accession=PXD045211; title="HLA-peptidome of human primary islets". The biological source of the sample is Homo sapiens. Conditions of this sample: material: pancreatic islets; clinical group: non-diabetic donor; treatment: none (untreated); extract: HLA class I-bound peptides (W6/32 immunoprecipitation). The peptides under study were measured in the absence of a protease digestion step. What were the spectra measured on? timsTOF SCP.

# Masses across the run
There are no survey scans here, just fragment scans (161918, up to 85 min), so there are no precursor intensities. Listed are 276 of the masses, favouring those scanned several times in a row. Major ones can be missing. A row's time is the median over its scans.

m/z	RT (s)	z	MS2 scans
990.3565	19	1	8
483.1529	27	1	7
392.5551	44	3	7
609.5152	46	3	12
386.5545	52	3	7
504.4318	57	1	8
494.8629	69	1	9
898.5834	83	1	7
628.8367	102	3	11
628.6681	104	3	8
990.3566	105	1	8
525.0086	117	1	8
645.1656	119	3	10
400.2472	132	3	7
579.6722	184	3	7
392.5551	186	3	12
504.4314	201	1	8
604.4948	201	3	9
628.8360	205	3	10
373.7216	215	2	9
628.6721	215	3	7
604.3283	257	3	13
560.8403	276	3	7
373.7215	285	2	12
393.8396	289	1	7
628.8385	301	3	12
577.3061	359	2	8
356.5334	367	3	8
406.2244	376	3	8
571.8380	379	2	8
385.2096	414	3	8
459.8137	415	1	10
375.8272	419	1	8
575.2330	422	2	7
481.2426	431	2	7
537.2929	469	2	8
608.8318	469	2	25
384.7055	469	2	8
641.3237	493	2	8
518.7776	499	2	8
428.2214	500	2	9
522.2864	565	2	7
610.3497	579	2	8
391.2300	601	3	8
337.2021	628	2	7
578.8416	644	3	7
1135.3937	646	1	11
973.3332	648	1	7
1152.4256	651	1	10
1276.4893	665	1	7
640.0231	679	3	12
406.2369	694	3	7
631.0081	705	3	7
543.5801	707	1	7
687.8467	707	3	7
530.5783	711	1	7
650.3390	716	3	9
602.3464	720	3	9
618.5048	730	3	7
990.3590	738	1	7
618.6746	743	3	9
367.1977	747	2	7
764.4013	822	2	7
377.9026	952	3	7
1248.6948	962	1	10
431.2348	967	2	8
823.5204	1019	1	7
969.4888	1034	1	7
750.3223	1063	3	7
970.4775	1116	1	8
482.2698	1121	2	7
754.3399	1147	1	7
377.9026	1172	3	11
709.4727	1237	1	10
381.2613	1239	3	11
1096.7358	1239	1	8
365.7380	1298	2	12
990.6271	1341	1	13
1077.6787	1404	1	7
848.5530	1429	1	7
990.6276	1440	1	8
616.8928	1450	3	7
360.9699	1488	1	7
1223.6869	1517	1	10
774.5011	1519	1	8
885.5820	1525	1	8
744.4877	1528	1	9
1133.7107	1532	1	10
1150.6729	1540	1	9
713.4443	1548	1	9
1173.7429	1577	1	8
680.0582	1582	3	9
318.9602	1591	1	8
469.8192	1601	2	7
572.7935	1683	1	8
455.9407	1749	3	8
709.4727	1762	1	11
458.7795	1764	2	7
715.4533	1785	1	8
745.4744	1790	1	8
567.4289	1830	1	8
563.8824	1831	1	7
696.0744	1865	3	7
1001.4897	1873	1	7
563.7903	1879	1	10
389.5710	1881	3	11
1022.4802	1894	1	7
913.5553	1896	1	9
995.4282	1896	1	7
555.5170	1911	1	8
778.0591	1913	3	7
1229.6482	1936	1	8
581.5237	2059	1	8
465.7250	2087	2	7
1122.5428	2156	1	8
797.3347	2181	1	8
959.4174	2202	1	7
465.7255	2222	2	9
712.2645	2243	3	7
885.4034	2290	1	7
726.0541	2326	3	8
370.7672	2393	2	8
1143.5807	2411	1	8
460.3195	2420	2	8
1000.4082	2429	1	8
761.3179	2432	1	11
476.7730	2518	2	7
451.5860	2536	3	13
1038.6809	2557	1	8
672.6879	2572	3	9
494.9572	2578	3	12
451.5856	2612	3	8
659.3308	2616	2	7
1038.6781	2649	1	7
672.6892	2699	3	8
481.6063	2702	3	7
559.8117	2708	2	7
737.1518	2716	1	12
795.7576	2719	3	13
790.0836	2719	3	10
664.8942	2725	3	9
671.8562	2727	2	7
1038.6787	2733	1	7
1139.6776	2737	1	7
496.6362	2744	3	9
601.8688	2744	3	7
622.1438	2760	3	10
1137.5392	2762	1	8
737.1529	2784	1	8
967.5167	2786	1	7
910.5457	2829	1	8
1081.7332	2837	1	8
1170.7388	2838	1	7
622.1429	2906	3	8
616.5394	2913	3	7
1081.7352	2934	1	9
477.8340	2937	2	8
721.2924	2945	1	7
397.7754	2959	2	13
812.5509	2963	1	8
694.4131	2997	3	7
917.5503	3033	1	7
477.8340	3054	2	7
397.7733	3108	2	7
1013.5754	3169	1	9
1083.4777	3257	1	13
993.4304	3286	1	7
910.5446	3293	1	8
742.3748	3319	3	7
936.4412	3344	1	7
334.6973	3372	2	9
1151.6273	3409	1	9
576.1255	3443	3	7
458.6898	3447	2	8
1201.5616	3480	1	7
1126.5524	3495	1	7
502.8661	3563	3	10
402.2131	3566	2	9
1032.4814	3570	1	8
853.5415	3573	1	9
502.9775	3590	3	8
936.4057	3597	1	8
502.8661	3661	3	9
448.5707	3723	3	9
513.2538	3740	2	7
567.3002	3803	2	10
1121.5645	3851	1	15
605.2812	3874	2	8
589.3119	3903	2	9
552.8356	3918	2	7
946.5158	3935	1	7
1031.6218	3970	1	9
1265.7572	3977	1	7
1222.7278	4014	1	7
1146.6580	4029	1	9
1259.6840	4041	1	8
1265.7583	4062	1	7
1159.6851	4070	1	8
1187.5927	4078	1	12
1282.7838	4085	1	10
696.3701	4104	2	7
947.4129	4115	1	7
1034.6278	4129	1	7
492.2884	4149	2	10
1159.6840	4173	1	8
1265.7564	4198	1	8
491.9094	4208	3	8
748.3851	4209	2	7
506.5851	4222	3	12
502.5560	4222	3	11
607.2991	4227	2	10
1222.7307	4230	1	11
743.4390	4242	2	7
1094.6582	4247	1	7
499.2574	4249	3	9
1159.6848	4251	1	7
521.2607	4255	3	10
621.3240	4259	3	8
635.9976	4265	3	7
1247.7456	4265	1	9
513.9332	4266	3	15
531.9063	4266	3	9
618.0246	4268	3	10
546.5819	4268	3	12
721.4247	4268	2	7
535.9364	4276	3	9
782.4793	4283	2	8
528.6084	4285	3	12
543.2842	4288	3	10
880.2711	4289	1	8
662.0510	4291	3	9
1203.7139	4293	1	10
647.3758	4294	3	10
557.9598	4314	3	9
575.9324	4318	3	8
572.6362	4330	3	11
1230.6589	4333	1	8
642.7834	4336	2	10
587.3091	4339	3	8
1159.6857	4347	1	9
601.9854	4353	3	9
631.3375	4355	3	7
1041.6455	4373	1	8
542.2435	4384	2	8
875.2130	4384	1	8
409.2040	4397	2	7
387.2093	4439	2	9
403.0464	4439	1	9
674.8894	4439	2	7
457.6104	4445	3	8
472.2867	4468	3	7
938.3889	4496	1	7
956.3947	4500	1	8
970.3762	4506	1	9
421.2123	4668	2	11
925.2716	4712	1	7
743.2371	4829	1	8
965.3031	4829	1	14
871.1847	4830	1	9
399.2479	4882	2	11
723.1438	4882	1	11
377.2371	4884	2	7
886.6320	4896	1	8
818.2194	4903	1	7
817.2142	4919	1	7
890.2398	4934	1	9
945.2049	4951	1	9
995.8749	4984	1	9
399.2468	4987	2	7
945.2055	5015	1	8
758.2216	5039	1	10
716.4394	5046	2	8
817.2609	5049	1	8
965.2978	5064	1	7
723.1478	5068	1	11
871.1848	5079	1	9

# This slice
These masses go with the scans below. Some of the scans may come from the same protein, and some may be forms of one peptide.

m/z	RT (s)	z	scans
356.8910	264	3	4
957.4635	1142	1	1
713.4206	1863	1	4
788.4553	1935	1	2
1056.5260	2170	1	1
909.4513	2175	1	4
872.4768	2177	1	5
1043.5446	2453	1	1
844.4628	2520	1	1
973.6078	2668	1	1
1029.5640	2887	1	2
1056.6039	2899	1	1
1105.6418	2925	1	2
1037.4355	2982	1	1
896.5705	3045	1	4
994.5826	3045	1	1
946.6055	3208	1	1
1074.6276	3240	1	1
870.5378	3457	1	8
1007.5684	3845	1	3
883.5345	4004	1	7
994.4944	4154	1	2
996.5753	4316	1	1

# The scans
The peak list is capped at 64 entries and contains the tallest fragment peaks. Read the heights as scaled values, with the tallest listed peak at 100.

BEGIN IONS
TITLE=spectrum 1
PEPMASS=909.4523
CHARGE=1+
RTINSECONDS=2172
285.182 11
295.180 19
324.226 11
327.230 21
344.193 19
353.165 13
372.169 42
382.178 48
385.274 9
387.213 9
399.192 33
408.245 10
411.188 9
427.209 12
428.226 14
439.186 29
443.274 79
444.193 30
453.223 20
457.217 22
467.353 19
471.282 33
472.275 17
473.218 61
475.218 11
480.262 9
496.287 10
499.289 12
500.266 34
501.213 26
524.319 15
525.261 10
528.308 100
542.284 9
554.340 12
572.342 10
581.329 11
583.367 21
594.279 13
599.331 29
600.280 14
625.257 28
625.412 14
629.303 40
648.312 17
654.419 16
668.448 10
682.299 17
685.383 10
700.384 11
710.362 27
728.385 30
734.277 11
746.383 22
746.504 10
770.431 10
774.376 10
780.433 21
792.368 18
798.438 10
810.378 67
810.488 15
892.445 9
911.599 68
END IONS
Candidate sequences:
- VKGWGAEY, good, 95%
Source protein: Mothers against decapentaplegic homolog 3 (SMAD3, P84022) (or a close relative)
Assigned peaks:
mz,ion
285.182,b(3)
372.169,int(GWGA)
382.178,y(3)
439.186,y(4)
443.274,a(4)
444.193,int(WGAE)
471.282,b(4)
528.308,b(5)
581.329,b(6)-H2O
599.331,b(6)
625.257,y(5)
682.299,y(6)
700.384,a(7)
710.362,b(7)-H2O
728.385,b(7)
792.368,y(7)-H2O
810.378,y(7)
892.445,precursor-NH3

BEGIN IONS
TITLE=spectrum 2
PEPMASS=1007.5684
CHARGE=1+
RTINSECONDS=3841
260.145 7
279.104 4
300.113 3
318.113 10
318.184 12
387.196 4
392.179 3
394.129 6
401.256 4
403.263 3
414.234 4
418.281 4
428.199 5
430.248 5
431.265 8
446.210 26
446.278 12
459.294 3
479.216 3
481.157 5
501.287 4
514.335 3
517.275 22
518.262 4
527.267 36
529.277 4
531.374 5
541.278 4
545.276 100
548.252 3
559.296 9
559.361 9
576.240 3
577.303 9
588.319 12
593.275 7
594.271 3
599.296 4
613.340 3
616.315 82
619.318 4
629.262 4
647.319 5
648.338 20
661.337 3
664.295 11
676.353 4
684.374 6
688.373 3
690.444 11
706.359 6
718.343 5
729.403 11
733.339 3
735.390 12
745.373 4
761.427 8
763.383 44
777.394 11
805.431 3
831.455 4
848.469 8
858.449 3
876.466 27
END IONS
Candidate sequences:
- DAMKVAFLI, firm, 99%
Source protein: Protein LDOC1 (LDOC1, O95751)
Assigned peaks:
mz,ion
260.145,int(MK)
318.113,b(3)
318.184,int(VAF)
428.199,b(4)-H2O
430.248,int(AMKV)
431.265,int(VAFL)
446.210,b(4)
446.278,int(KVAF)
517.275,a(5)
527.267,b(5)-H2O
545.276,b(5)
588.319,a(6)
616.315,b(6)
735.390,a(7)
745.373,b(7)-H2O
763.383,b(7)
848.469,a(8)
858.449,b(8)-H2O
876.466,b(8)

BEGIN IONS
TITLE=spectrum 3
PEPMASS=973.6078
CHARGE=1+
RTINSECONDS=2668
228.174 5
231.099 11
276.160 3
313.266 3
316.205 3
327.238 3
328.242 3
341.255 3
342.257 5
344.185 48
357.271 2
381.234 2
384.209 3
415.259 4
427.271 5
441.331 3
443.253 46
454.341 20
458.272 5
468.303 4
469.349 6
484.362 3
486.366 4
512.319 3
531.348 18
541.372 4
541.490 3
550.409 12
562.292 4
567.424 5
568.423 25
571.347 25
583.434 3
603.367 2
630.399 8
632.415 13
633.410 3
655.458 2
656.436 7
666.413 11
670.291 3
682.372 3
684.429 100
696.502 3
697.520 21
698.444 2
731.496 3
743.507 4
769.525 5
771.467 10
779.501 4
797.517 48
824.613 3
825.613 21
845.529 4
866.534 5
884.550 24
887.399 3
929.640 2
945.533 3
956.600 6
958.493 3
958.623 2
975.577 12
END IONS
Candidate sequences:
- TEIVKILSA, firm, 99%
Source protein: Protein diaphanous homolog 2 (DIAPH2, O60879)
Assigned peaks:
mz,ion
228.174,int(VK)
231.099,b(2)
341.255,int(IVK)
344.185,b(3)
415.259,a(4)
443.253,b(4)
454.341,int(IVKI)
531.348,y(5)
571.347,b(5)
656.436,a(6)
684.429,b(6)
743.507,y(7)
769.525,a(7)
779.501,b(7)-H2O
797.517,b(7)
866.534,b(8)-H2O
884.550,b(8)

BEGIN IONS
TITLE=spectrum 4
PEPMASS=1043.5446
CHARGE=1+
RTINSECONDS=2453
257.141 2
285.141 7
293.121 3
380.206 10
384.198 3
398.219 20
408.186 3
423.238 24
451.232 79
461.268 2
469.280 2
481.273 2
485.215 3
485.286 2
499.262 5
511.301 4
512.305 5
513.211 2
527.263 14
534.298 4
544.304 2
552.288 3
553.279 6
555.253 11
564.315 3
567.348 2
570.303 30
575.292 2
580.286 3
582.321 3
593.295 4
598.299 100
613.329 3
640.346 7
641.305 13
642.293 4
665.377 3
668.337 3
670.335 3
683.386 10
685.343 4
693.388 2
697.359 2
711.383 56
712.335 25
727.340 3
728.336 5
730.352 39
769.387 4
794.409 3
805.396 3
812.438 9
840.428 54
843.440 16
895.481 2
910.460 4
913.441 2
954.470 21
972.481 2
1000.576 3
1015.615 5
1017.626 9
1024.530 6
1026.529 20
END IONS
Candidate sequences:
- AEIHFLENA, good, 90%
Source protein: Band 4.1-like protein 1 (EPB41L1, Q9H4G0)
Assigned peaks:
mz,ion
398.219,int(IHF)
423.238,a(4)
451.232,b(4)
511.301,int(IHFL)
527.263,int(EIHF)
570.303,a(5)
580.286,b(5)-H2O
593.295,y(5)
598.299,b(5)
683.386,a(6)
711.383,b(6)
730.352,y(6)
812.438,a(7)
840.428,b(7)
843.440,y(7)
954.470,b(8)
972.481,y(8)

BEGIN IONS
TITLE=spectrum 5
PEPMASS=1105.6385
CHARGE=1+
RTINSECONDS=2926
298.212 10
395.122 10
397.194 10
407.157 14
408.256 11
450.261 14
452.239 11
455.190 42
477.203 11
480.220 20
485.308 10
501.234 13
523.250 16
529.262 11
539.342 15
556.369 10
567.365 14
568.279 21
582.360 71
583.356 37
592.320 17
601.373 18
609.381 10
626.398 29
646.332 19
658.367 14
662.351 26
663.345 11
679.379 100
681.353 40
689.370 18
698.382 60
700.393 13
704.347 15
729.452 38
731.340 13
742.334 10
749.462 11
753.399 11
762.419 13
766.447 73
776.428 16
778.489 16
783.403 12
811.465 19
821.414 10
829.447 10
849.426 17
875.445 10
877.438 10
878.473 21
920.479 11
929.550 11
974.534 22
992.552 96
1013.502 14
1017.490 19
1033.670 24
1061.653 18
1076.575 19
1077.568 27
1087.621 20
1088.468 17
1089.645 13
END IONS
Candidate sequences:
- LLAERDLYL, firm, 99%
Source protein: Protein-glutamine gamma-glutamyltransferase 2 (TGM2, P21980)
Assigned peaks:
mz,ion
298.212,b(3)
408.256,y(3)
583.356,b(5)
662.351,y(5)-NH3
663.345,y(5)-NH3 iso1
679.379,y(5)
681.353,b(6)-NH3
698.382,b(6)
811.465,b(7)
974.534,b(8)
992.552,y(8)
1087.621,precursor-H2O

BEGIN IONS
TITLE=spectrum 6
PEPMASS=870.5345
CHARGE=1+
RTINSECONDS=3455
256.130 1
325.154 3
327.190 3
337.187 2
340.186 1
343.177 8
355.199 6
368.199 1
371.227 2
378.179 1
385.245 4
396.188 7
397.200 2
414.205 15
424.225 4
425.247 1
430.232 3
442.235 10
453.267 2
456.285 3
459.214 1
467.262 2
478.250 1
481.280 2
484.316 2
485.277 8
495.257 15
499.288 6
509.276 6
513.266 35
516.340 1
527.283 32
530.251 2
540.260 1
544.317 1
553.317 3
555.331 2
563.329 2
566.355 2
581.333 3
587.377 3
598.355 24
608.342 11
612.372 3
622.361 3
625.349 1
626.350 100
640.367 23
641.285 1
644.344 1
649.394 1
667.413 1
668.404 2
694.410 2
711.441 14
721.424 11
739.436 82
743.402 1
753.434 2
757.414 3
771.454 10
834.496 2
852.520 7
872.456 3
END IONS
Candidate sequences:
- VPSASALII, firm, 99%
Source protein: Large ribosomal subunit protein uL11 (RPL12, P30050)
Assigned peaks:
mz,ion
256.130,int(PSA)
337.187,b(4)-H2O
355.199,b(4)
385.245,int(SALI)
414.205,int(PSASA)
424.225,b(5)-H2O
442.235,b(5)
485.277,a(6)
495.257,b(6)-H2O
513.266,b(6)
516.340,y(5)
527.283,int(PSASAL)
587.377,y(6)
598.355,a(7)
608.342,b(7)-H2O
626.350,b(7)
711.441,a(8)
721.424,b(8)-H2O
739.436,b(8)
771.454,y(8)
852.520,precursor-H2O

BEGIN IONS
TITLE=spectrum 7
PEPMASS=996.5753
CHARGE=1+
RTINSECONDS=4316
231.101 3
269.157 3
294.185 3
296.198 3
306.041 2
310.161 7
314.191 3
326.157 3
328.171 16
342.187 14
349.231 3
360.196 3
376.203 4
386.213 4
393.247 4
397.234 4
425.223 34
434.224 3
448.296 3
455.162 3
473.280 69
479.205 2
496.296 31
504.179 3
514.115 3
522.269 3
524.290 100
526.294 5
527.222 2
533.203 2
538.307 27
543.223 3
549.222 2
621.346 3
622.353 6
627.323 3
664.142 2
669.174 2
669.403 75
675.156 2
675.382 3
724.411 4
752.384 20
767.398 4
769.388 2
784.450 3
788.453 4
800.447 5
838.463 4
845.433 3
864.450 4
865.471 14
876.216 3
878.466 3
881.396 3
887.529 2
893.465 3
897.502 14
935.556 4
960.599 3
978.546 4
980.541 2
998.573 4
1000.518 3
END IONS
Candidate sequences:
- VPMPVPMLI, firm, 99%
Source protein: Zinc finger MYM-type protein 4 (ZMYM4, Q5VZL5)
Assigned peaks:
mz,ion
294.185,int(PVP)
326.157,int(PMP)
328.171,b(3)
342.187,int(PML)
397.234,a(4)
425.223,b(4)
473.280,y(4)
496.296,a(5)
522.269,int(PMPVP)
524.290,b(5)
538.307,int(PVPML)
621.346,b(6)
669.403,y(6)
752.384,b(7)
800.447,y(7)
865.471,b(8)
897.502,y(8)
978.546,precursor-H2O

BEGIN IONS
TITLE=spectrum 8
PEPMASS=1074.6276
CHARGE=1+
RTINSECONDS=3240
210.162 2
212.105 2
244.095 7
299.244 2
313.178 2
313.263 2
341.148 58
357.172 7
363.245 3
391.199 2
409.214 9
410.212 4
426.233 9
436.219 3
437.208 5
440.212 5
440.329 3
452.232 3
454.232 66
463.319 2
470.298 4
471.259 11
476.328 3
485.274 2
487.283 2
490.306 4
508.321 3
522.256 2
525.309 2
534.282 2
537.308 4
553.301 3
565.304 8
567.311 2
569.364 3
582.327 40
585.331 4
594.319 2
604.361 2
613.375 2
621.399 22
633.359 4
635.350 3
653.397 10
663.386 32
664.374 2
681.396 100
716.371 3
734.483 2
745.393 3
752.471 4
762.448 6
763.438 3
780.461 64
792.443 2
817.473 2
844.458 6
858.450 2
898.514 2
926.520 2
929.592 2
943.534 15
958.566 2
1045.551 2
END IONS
Candidate sequences:
- PNEIKVVYL, firm, 99%
Source protein: Large ribosomal subunit protein uL11 (RPL12, P30050)
Assigned peaks:
mz,ion
212.105,b(2)
244.095,int(NE)
341.148,b(3)
426.233,a(4)
436.219,b(4)-H2O
437.208,b(4)-NH3
440.329,int(IKVV)
454.232,b(4)
470.298,int(EIKV)
485.274,int(NEIK)
490.306,int(KVVY)
565.304,b(5)-NH3
582.327,b(5)
621.399,y(5)
653.397,a(6)
663.386,b(6)-H2O
664.374,b(6)-NH3
681.396,b(6)
734.483,y(6)
752.471,a(7)
762.448,b(7)-H2O
763.438,b(7)-NH3
780.461,b(7)
943.534,b(8)

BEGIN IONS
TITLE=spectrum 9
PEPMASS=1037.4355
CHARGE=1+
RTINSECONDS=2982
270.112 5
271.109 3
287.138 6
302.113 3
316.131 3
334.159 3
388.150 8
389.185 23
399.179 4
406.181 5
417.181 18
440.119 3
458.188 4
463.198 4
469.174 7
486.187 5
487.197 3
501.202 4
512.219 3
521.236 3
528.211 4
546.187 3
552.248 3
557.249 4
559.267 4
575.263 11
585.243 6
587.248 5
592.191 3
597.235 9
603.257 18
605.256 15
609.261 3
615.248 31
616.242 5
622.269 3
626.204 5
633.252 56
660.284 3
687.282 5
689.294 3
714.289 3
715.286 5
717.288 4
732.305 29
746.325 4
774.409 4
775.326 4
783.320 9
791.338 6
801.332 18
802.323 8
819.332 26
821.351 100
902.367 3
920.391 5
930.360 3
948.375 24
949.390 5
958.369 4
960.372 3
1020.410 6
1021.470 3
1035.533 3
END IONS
Candidate sequences:
- SEPDGFWEA, good, 95%
Source protein: Gelsolin (GSN, P06396)
Assigned peaks:
mz,ion
270.112,int(PDG)
316.131,int(WE)
334.159,int(FW)
417.181,int(PDGF)
458.188,a(5)
463.198,int(FWE)
486.187,b(5)
552.248,y(4)
603.257,int(PDGFW)
605.256,a(6)
609.261,y(5)
615.248,b(6)-H2O
616.242,b(6)-H2O iso1
633.252,b(6)
732.305,int(PDGFWE)
791.338,a(7)
801.332,b(7)-H2O
802.323,b(7)-H2O iso1
819.332,b(7)
821.351,y(7)
920.391,a(8)
930.360,b(8)-H2O
948.375,b(8)
949.390,b(8) iso1
1020.410,precursor-NH3

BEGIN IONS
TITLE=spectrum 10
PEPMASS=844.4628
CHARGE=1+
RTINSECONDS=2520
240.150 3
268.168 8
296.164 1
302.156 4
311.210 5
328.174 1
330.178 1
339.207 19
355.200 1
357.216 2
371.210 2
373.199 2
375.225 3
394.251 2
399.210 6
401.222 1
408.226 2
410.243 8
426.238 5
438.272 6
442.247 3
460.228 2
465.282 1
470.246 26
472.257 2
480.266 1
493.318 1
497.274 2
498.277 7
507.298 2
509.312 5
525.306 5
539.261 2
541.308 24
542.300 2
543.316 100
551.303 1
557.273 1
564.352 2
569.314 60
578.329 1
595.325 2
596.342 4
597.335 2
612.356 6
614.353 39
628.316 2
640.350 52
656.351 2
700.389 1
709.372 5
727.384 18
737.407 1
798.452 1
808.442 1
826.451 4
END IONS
Candidate sequences:
- MVAPAVASV, firm, 99%
Source protein: Transcription factor Jun (JUN, P05412)
Assigned peaks:
mz,ion
268.168,int(VAP)
302.156,b(3)
339.207,int(VAPA)
357.216,y(4)-H2O
371.210,a(4)
375.225,y(4)
399.210,b(4)
426.238,int(PAVAS)
442.247,a(5)
470.246,b(5)
525.306,y(6)-H2O
543.316,y(6)
551.303,b(6)-H2O
569.314,b(6)
596.342,y(7)-H2O
597.335,y(7)-H2O iso1
612.356,a(7)
614.353,y(7)
640.350,b(7)
709.372,b(8)-H2O
727.384,b(8)
826.451,precursor-H2O

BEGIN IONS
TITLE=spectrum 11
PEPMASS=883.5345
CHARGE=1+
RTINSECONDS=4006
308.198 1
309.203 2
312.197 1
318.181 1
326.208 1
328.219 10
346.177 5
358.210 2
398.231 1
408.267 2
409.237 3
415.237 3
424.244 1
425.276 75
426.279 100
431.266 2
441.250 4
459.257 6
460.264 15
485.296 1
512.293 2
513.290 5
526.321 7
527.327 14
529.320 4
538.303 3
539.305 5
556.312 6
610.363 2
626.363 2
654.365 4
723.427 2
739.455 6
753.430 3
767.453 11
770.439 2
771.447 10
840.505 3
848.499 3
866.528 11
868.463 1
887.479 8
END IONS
Candidate sequences:
- LPFTPPIV, firm, 98%
Source protein: Mothers against decapentaplegic homolog 3 (SMAD3, P84022)
Assigned peaks:
mz,ion
308.198,int(PPI)
328.219,y(3)
346.177,int(PFT)
358.210,b(3)
409.237,int(TPPI)
425.276,y(4)
431.266,a(4)
441.250,b(4)-H2O
459.257,b(4)
526.321,y(5)
538.303,b(5)-H2O
556.312,b(5)
770.439,y(7)

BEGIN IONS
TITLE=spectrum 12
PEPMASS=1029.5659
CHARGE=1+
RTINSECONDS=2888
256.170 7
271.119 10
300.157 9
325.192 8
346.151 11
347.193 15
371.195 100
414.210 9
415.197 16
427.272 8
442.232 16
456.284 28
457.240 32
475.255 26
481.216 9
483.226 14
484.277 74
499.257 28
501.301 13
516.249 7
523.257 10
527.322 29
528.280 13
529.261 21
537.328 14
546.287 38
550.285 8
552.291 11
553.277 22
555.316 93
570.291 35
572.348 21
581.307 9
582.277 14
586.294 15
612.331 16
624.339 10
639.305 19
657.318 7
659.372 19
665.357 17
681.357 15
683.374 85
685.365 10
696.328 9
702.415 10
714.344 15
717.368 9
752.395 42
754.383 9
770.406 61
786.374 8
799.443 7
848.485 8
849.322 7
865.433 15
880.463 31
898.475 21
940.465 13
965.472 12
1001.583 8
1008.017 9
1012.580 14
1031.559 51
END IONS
Candidate sequences:
- ALADIAQSQL, firm, 99%
Source protein: Mediator of RNA polymerase II transcription subunit 21 (MED21, Q13503)
Assigned peaks:
mz,ion
256.170,b(3)
300.157,int(LAD)
347.193,y(3)
371.195,b(4)
415.197,int(AQSQ)
456.284,a(5)
457.240,y(4)-H2O
475.255,y(4)
484.277,b(5)
527.322,a(6)
528.280,y(5)-H2O
529.261,y(5)-NH3
546.287,y(5)
555.316,b(6)
659.372,y(6)
665.357,b(7)-H2O
683.374,b(7)
752.395,b(8)-H2O
770.406,b(8)
880.463,b(9)-H2O
898.475,b(9)

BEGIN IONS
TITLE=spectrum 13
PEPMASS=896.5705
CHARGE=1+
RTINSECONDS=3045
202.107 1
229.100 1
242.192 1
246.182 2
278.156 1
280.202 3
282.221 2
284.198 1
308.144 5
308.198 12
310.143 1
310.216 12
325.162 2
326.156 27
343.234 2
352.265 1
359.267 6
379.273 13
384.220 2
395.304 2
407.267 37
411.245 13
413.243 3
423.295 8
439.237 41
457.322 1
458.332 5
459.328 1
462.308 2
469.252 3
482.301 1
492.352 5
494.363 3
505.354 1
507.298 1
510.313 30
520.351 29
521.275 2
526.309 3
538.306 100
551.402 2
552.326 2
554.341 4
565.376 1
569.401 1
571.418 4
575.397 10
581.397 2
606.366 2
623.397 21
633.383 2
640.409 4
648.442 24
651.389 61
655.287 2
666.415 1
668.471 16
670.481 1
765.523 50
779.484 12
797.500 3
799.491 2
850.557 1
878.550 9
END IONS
Candidate sequences:
- MPPLVIKV, firm, 99%
Source protein: Myoferlin (MYOF, Q9NZM1)
Assigned peaks:
mz,ion
229.100,b(2)
246.182,y(2)
308.198,int(PPL)
310.216,int(PLV)
326.156,b(3)
359.267,y(3)
407.267,int(PPLV)
411.245,a(4)
423.295,int(PLVI)
439.237,b(4)
458.332,y(4)
459.328,y(4) iso1
510.313,a(5)
520.351,int(PPLVI)
538.306,b(5)
571.418,y(5)
623.397,a(6)
633.383,b(6)-H2O
648.442,int(PPLVIK)
651.389,b(6)
668.471,y(6)
765.523,y(7)
779.484,b(7)
878.550,precursor-H2O

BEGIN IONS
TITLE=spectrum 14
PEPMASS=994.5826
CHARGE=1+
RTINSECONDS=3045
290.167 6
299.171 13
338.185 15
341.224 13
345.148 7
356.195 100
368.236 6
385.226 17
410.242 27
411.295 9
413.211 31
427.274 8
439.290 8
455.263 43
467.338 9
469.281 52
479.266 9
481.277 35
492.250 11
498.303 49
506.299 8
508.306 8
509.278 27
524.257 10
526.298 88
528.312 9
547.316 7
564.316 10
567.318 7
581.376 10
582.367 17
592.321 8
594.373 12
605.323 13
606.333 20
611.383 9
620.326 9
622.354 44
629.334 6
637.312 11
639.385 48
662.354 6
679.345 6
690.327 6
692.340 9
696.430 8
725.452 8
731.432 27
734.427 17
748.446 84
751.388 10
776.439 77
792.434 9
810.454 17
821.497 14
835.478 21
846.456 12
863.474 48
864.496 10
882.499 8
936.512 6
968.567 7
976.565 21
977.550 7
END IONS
Candidate sequences:
- ALNNLLHSL, firm, 99%
Source protein: Serine/threonine-protein kinase SMG1 (SMG1, Q96Q15)
Assigned peaks:
mz,ion
299.171,b(3)
338.185,y(3)-H2O
341.224,int(NLL)
356.195,y(3)
385.226,a(4)
413.211,b(4)
455.263,int(LNNL)
469.281,y(4)
498.303,a(5)
509.278,b(5)-NH3
526.298,b(5)
582.367,y(5)
611.383,a(6)
622.354,b(6)-NH3
639.385,b(6)
748.446,a(7)
776.439,b(7)
792.434,y(7)-H2O
810.454,y(7)
835.478,a(8)
846.456,b(8)-NH3
863.474,b(8)
976.565,precursor-H2O
977.550,precursor-NH3

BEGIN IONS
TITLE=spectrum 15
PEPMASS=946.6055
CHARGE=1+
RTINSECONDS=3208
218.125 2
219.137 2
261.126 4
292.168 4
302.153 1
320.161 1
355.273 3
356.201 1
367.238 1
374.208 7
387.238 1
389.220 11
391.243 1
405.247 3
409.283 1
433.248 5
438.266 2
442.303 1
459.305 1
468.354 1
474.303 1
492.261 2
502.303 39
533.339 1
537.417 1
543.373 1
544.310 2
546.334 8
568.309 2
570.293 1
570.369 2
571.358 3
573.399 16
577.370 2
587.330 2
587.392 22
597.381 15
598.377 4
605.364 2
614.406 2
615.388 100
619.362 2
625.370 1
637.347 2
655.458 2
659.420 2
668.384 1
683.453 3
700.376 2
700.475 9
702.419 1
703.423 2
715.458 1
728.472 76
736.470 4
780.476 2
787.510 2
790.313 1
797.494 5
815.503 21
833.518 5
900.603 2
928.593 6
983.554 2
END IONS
Candidate sequences:
- LPYKLISL, firm, 99%
Source protein: Myoferlin (MYOF, Q9NZM1)
Assigned peaks:
mz,ion
219.137,y(2)
261.126,int(PY)
292.168,int(YK)
355.273,int(KLI)
374.208,b(3)
389.220,int(PYK)
405.247,int(YKL)
442.303,int(KLIS)
474.303,a(4)
502.303,b(4)
573.399,y(5)
587.392,a(5)
597.381,b(5)-H2O
598.377,b(5)-H2O iso1
615.388,b(5)
700.475,a(6)
702.419,int(PYKLIS)
728.472,b(6)
787.510,a(7)
797.494,b(7)-H2O
815.503,b(7)
833.518,y(7)
928.593,precursor-H2O

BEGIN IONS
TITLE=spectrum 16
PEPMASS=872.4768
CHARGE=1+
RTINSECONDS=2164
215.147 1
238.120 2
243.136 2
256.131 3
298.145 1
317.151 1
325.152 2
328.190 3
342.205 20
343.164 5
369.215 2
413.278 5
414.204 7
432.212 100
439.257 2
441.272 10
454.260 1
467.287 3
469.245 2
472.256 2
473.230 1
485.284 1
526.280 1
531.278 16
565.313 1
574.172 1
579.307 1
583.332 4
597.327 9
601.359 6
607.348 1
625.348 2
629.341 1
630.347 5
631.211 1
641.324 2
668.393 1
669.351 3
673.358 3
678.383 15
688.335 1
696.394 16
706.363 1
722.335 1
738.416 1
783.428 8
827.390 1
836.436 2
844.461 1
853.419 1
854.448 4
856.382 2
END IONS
Candidate sequences:
- IEVVPSASA, firm, 99%
Source protein: Large ribosomal subunit protein uL11 (RPL12, P30050)
Assigned peaks:
mz,ion
238.120,int(PSA-H2O)
243.136,b(2)
256.131,int(PSA)
317.151,y(4)-H2O
328.190,int(EVV)
342.205,b(3)
343.164,int(PSAS)
413.278,a(4)
414.204,y(5)-H2O
432.212,y(5)
441.272,b(4)
531.278,y(6)
607.348,b(6)-H2O
630.347,y(7)
668.393,a(7)
678.383,b(7)-H2O
696.394,b(7)
783.428,b(8)

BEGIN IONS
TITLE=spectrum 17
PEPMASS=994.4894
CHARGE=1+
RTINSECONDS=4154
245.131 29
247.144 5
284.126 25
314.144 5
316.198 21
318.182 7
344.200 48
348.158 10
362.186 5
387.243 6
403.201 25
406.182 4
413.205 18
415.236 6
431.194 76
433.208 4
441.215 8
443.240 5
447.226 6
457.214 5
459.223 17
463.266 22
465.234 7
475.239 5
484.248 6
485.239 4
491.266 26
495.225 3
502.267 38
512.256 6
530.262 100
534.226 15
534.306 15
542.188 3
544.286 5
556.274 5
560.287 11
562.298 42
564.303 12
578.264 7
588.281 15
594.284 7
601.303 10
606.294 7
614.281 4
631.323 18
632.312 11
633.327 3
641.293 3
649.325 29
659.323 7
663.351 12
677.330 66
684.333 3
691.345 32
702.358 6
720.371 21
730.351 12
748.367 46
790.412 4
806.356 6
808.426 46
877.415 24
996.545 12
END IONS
Candidate sequences:
- DAPFVFAEV, firm, 99%
Source protein: Protein-glutamine gamma-glutamyltransferase 2 (TGM2, P21980) (or a close relative)
Assigned peaks:
mz,ion
245.131,int(PF)
247.144,int(FV)
284.126,b(3)
318.182,int(VFA)
344.200,int(PFV)
348.158,int(FAE)
403.201,a(4)
415.236,int(APFV)
431.194,b(4)
447.226,y(4)-H2O
465.234,y(4)
491.266,int(PFVF)
502.267,a(5)
512.256,b(5)-H2O
530.262,b(5)
562.298,int(PFVFA)
564.303,y(5)
659.323,b(6)-H2O
677.330,b(6)
691.345,int(PFVFAE)
720.371,a(7)
730.351,b(7)-H2O
748.367,b(7)
790.412,y(7)-H2O
808.426,y(7)
877.415,b(8)

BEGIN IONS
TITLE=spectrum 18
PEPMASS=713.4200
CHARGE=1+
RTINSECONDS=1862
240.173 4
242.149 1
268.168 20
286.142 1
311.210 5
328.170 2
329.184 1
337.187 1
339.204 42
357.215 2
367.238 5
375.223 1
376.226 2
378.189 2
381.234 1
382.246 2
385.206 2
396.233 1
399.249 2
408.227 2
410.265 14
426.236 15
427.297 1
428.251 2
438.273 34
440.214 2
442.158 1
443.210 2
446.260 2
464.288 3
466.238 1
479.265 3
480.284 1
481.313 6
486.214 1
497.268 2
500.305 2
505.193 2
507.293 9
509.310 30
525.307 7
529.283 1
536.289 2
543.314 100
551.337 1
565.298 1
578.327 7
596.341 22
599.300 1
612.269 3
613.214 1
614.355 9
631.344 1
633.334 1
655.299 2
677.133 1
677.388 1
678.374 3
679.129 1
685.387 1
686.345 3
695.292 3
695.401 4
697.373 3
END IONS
Relative to scan 10, the neutral mass is about 131.04 Da lighter. Recurring here: that scan's y(4), y(6) and y(7). Moved by the same mass: scan 10's b(4) to 268.168 (b(3) here), b(5) to 339.204 (b(4) here), b(6) to 438.273 (b(5) here), b(7) to 509.310 (b(6) here), b(8) to 596.341 (b(7) here).
Candidate sequences:
- VAPAVASV, good, 95%
Source protein: Transcription factor Jun (JUN, P05412)
Assigned peaks:
mz,ion
240.173,a(3)
242.149,int(AVA)
268.168,b(3)
311.210,a(4)
329.184,int(AVAS)
339.204,b(4)
357.215,y(4)-H2O
375.223,y(4)
426.236,int(PAVAS)
428.251,y(5)-H2O
438.273,b(5)
446.260,y(5)
481.313,a(6)
509.310,b(6)
525.307,y(6)-H2O
543.314,y(6)
578.327,b(7)-H2O
596.341,b(7)
614.355,y(7)
695.401,precursor-H2O

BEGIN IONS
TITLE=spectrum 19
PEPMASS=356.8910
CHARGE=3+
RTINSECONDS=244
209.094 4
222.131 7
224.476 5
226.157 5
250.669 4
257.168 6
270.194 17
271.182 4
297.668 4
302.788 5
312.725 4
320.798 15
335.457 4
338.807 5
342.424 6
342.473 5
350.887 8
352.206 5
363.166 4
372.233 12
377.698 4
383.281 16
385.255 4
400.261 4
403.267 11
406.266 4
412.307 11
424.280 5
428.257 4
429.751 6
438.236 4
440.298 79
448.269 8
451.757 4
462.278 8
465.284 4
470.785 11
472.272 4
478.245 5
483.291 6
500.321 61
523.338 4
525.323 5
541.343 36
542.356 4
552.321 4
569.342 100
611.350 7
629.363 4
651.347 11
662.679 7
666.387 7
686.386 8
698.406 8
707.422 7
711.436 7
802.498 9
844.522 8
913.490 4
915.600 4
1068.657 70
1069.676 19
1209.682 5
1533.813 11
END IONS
Candidate sequences:
- RILGEPKQK, firm, 99%
Source protein: Protein-glutamine gamma-glutamyltransferase 2 (TGM2, P21980)
Assigned peaks:
mz,ion
226.157,int(PK)
270.194,b(2)
350.887,precursor-H2O 3+
383.281,b(3)
385.255,y(3)-H2O
403.267,y(3)
412.307,a(4)
440.298,b(4)
448.269,y(8)-NH3 2+
483.291,y(4)-NH3
500.321,y(4)
541.343,a(5)
542.356,a(5) iso1
552.321,b(5)-NH3
569.342,b(5)
611.350,y(5)-H2O
629.363,y(5)
666.387,b(6)
686.386,y(6)
1068.657,precursor
1069.676,precursor iso1

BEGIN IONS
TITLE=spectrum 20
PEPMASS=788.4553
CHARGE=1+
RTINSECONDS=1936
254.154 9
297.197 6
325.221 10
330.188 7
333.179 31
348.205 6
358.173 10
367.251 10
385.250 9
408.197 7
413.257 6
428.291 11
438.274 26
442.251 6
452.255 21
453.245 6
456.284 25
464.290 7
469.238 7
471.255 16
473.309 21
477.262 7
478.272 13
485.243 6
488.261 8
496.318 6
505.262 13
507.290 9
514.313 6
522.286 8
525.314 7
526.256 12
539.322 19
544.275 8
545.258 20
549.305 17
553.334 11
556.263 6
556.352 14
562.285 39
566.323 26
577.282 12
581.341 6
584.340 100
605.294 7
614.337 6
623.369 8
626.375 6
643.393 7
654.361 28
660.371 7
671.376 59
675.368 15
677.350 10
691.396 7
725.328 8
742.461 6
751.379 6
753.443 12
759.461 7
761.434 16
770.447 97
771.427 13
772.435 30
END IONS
Candidate sequences:
- ILGTAQSV, firm, 98%
Source protein: Large ribosomal subunit protein uL11 (RPL12, P30050)
Assigned peaks:
mz,ion
333.179,y(3)
358.173,int(GTAQ)
385.250,b(4)
428.291,a(5)
438.274,b(5)-H2O
456.284,b(5)
505.262,y(5)
544.275,y(6)-H2O
545.258,y(6)-NH3
556.352,a(6)
562.285,y(6)
566.323,b(6)-H2O
584.340,b(6)
671.376,b(7)
675.368,y(7)
770.447,precursor-H2O
771.427,precursor-NH3

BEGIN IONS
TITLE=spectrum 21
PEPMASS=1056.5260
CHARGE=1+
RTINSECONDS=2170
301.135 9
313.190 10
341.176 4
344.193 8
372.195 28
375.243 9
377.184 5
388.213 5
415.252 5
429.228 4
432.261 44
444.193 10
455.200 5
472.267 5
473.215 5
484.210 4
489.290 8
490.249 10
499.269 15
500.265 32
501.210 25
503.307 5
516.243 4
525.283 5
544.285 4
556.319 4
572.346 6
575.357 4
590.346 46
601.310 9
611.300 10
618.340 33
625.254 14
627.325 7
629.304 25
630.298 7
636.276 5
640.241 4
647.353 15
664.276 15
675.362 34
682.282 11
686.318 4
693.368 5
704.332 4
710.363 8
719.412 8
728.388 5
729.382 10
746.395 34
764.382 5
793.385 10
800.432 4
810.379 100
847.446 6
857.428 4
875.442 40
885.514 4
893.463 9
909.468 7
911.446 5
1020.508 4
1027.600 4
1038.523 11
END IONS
Against scan 1, this peptide measures about 147.07 Da heavier. The peaks in common include that scan's y(7). Shifted by that mass: that scan's b(3) to 432.261 (b(4) here), b(6) to 746.395 (b(7) here), b(7) to 875.442 (b(8) here).
Candidate sequences:
- FVKGWGAEY, firm, 99%
Source protein: Mothers against decapentaplegic homolog 3 (SMAD3, P84022) (or a close relative)
Assigned peaks:
mz,ion
301.135,int(GWG)
375.243,b(3)
429.228,int(KGWG)
432.261,b(4)
444.193,int(WGAE)
590.346,a(5)
601.310,b(5)-NH3
618.340,b(5)
664.276,y(6)-H2O
675.362,b(6)
682.282,y(6)
728.388,b(7)-H2O
746.395,b(7)
810.379,y(7)
847.446,a(8)
857.428,b(8)-H2O
875.442,b(8)

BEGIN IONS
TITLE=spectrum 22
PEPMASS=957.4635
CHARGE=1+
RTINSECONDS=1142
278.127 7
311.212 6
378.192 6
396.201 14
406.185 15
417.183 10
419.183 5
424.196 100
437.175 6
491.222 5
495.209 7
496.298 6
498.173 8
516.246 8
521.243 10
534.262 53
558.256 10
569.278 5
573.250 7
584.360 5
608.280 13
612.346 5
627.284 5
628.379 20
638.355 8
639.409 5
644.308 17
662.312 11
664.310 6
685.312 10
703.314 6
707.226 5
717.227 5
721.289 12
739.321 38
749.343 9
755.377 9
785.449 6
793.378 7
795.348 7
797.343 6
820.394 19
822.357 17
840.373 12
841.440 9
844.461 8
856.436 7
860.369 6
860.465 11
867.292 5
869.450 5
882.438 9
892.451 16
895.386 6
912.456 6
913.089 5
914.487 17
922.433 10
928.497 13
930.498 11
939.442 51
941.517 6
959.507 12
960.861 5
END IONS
Candidate sequences:
- HASQPSMTV, firm, 99%
Source protein: Mothers against decapentaplegic homolog 3 (SMAD3, P84022)
Assigned peaks:
mz,ion
396.201,a(4)
406.185,b(4)-H2O
417.183,int(PSMT)
424.196,b(4)
516.246,y(5)-H2O
521.243,b(5)
534.262,y(5)
608.280,b(6)
644.308,y(6)-H2O
662.312,y(6)
721.289,b(7)-H2O
739.321,b(7)
749.343,y(7)
820.394,y(8)
822.357,b(8)-H2O
840.373,b(8)
939.442,precursor-H2O

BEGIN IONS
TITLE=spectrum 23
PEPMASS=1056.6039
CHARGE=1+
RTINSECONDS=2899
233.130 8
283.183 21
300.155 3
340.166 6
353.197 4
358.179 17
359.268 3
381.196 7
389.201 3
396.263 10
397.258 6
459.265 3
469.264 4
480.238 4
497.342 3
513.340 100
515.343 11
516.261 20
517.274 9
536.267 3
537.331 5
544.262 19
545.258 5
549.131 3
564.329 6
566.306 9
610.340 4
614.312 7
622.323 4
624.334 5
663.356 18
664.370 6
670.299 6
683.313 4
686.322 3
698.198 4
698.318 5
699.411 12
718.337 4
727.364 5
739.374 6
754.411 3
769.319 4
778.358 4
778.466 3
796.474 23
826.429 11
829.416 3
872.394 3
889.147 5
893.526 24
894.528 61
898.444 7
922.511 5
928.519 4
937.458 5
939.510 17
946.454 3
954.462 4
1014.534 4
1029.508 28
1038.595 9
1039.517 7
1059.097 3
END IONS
Candidate sequences:
- YPPWPGKIV, firm, 99%
Source protein: Cytokine-like nuclear factor N-PAC (GLYR1, Q49A26)
Assigned peaks:
mz,ion
233.130,a(2)
358.179,b(3)
359.268,y(3)
381.196,int(PPW)
396.263,int(PGKI)
469.264,int(WPGK)
513.340,y(5)
516.261,a(4)
544.262,b(4)
545.258,b(4) iso1
566.306,int(PWPGK)
663.356,int(PPWPGK)
664.370,int(PPWPGK) iso1
698.318,b(6)
699.411,y(6)
796.474,y(7)
826.429,b(7)
893.526,y(8)
939.510,b(8)
1038.595,precursor-H2O

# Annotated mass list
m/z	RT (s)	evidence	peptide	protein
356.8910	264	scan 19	RILGEPKQK	TGM2
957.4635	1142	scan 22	HASQPSMTV	SMAD3
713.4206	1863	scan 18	VAPAVASV	JUN
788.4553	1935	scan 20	ILGTAQSV	RPL12
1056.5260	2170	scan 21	FVKGWGAEY	SMAD3 (or a close relative)
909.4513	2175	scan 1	VKGWGAEY	SMAD3 (or a close relative)
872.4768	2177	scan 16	IEVVPSASA	RPL12
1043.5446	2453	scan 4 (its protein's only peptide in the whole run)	AEIHFLENA	EPB41L1 (rests on one peptide)
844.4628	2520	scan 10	MVAPAVASV	JUN
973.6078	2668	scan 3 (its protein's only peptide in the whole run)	TEIVKILSA	DIAPH2 (rests on one peptide)
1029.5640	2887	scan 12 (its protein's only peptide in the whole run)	ALADIAQSQL	MED21 (rests on one peptide)
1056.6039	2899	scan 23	YPPWPGKIV	GLYR1
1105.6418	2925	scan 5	LLAERDLYL	TGM2
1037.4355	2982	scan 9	SEPDGFWEA	GSN
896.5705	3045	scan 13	MPPLVIKV	MYOF
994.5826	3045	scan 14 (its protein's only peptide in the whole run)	ALNNLLHSL	SMG1 (rests on one peptide)
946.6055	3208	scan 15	LPYKLISL	MYOF
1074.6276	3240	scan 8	PNEIKVVYL	RPL12
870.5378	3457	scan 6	VPSASALII	RPL12
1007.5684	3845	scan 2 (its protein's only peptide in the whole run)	DAMKVAFLI	LDOC1 (rests on one peptide)
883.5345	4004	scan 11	LPFTPPIV	SMAD3
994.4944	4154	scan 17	DAPFVFAEV	TGM2 (or a close relative)
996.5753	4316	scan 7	VPMPVPMLI	ZMYM4

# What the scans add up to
- Scans 1, 11, 21 and 22: 4 peptides of Mothers against decapentaplegic homolog 3 (SMAD3, P84022). These scans cover residues 5-12, 249-257 and 376-384 of its 425 residues. 2 of the peptides could also come from a close relative.
- Scans 5, 17 and 19: 3 peptides of Protein-glutamine gamma-glutamyltransferase 2 (TGM2, P21980). These scans cover residues 389-397, 576-584 and 592-600 of its 687 residues. 1 of the peptides could also come from a close relative.
- Scans 6, 8, 16 and 20: 4 peptides of Large ribosomal subunit protein uL11 (RPL12, P30050). These scans cover residues 7-15, 71-82 and 132-139 of its 165 residues.
- Scans 10 and 18: 2 peptides of Transcription factor Jun (JUN, P05412). These scans cover residues 142-150 of its 331 residues.
- Scans 13 and 15: 2 peptides of Myoferlin (MYOF, Q9NZM1). These scans cover residues 99-106 and 1370-1377 of its 2061 residues.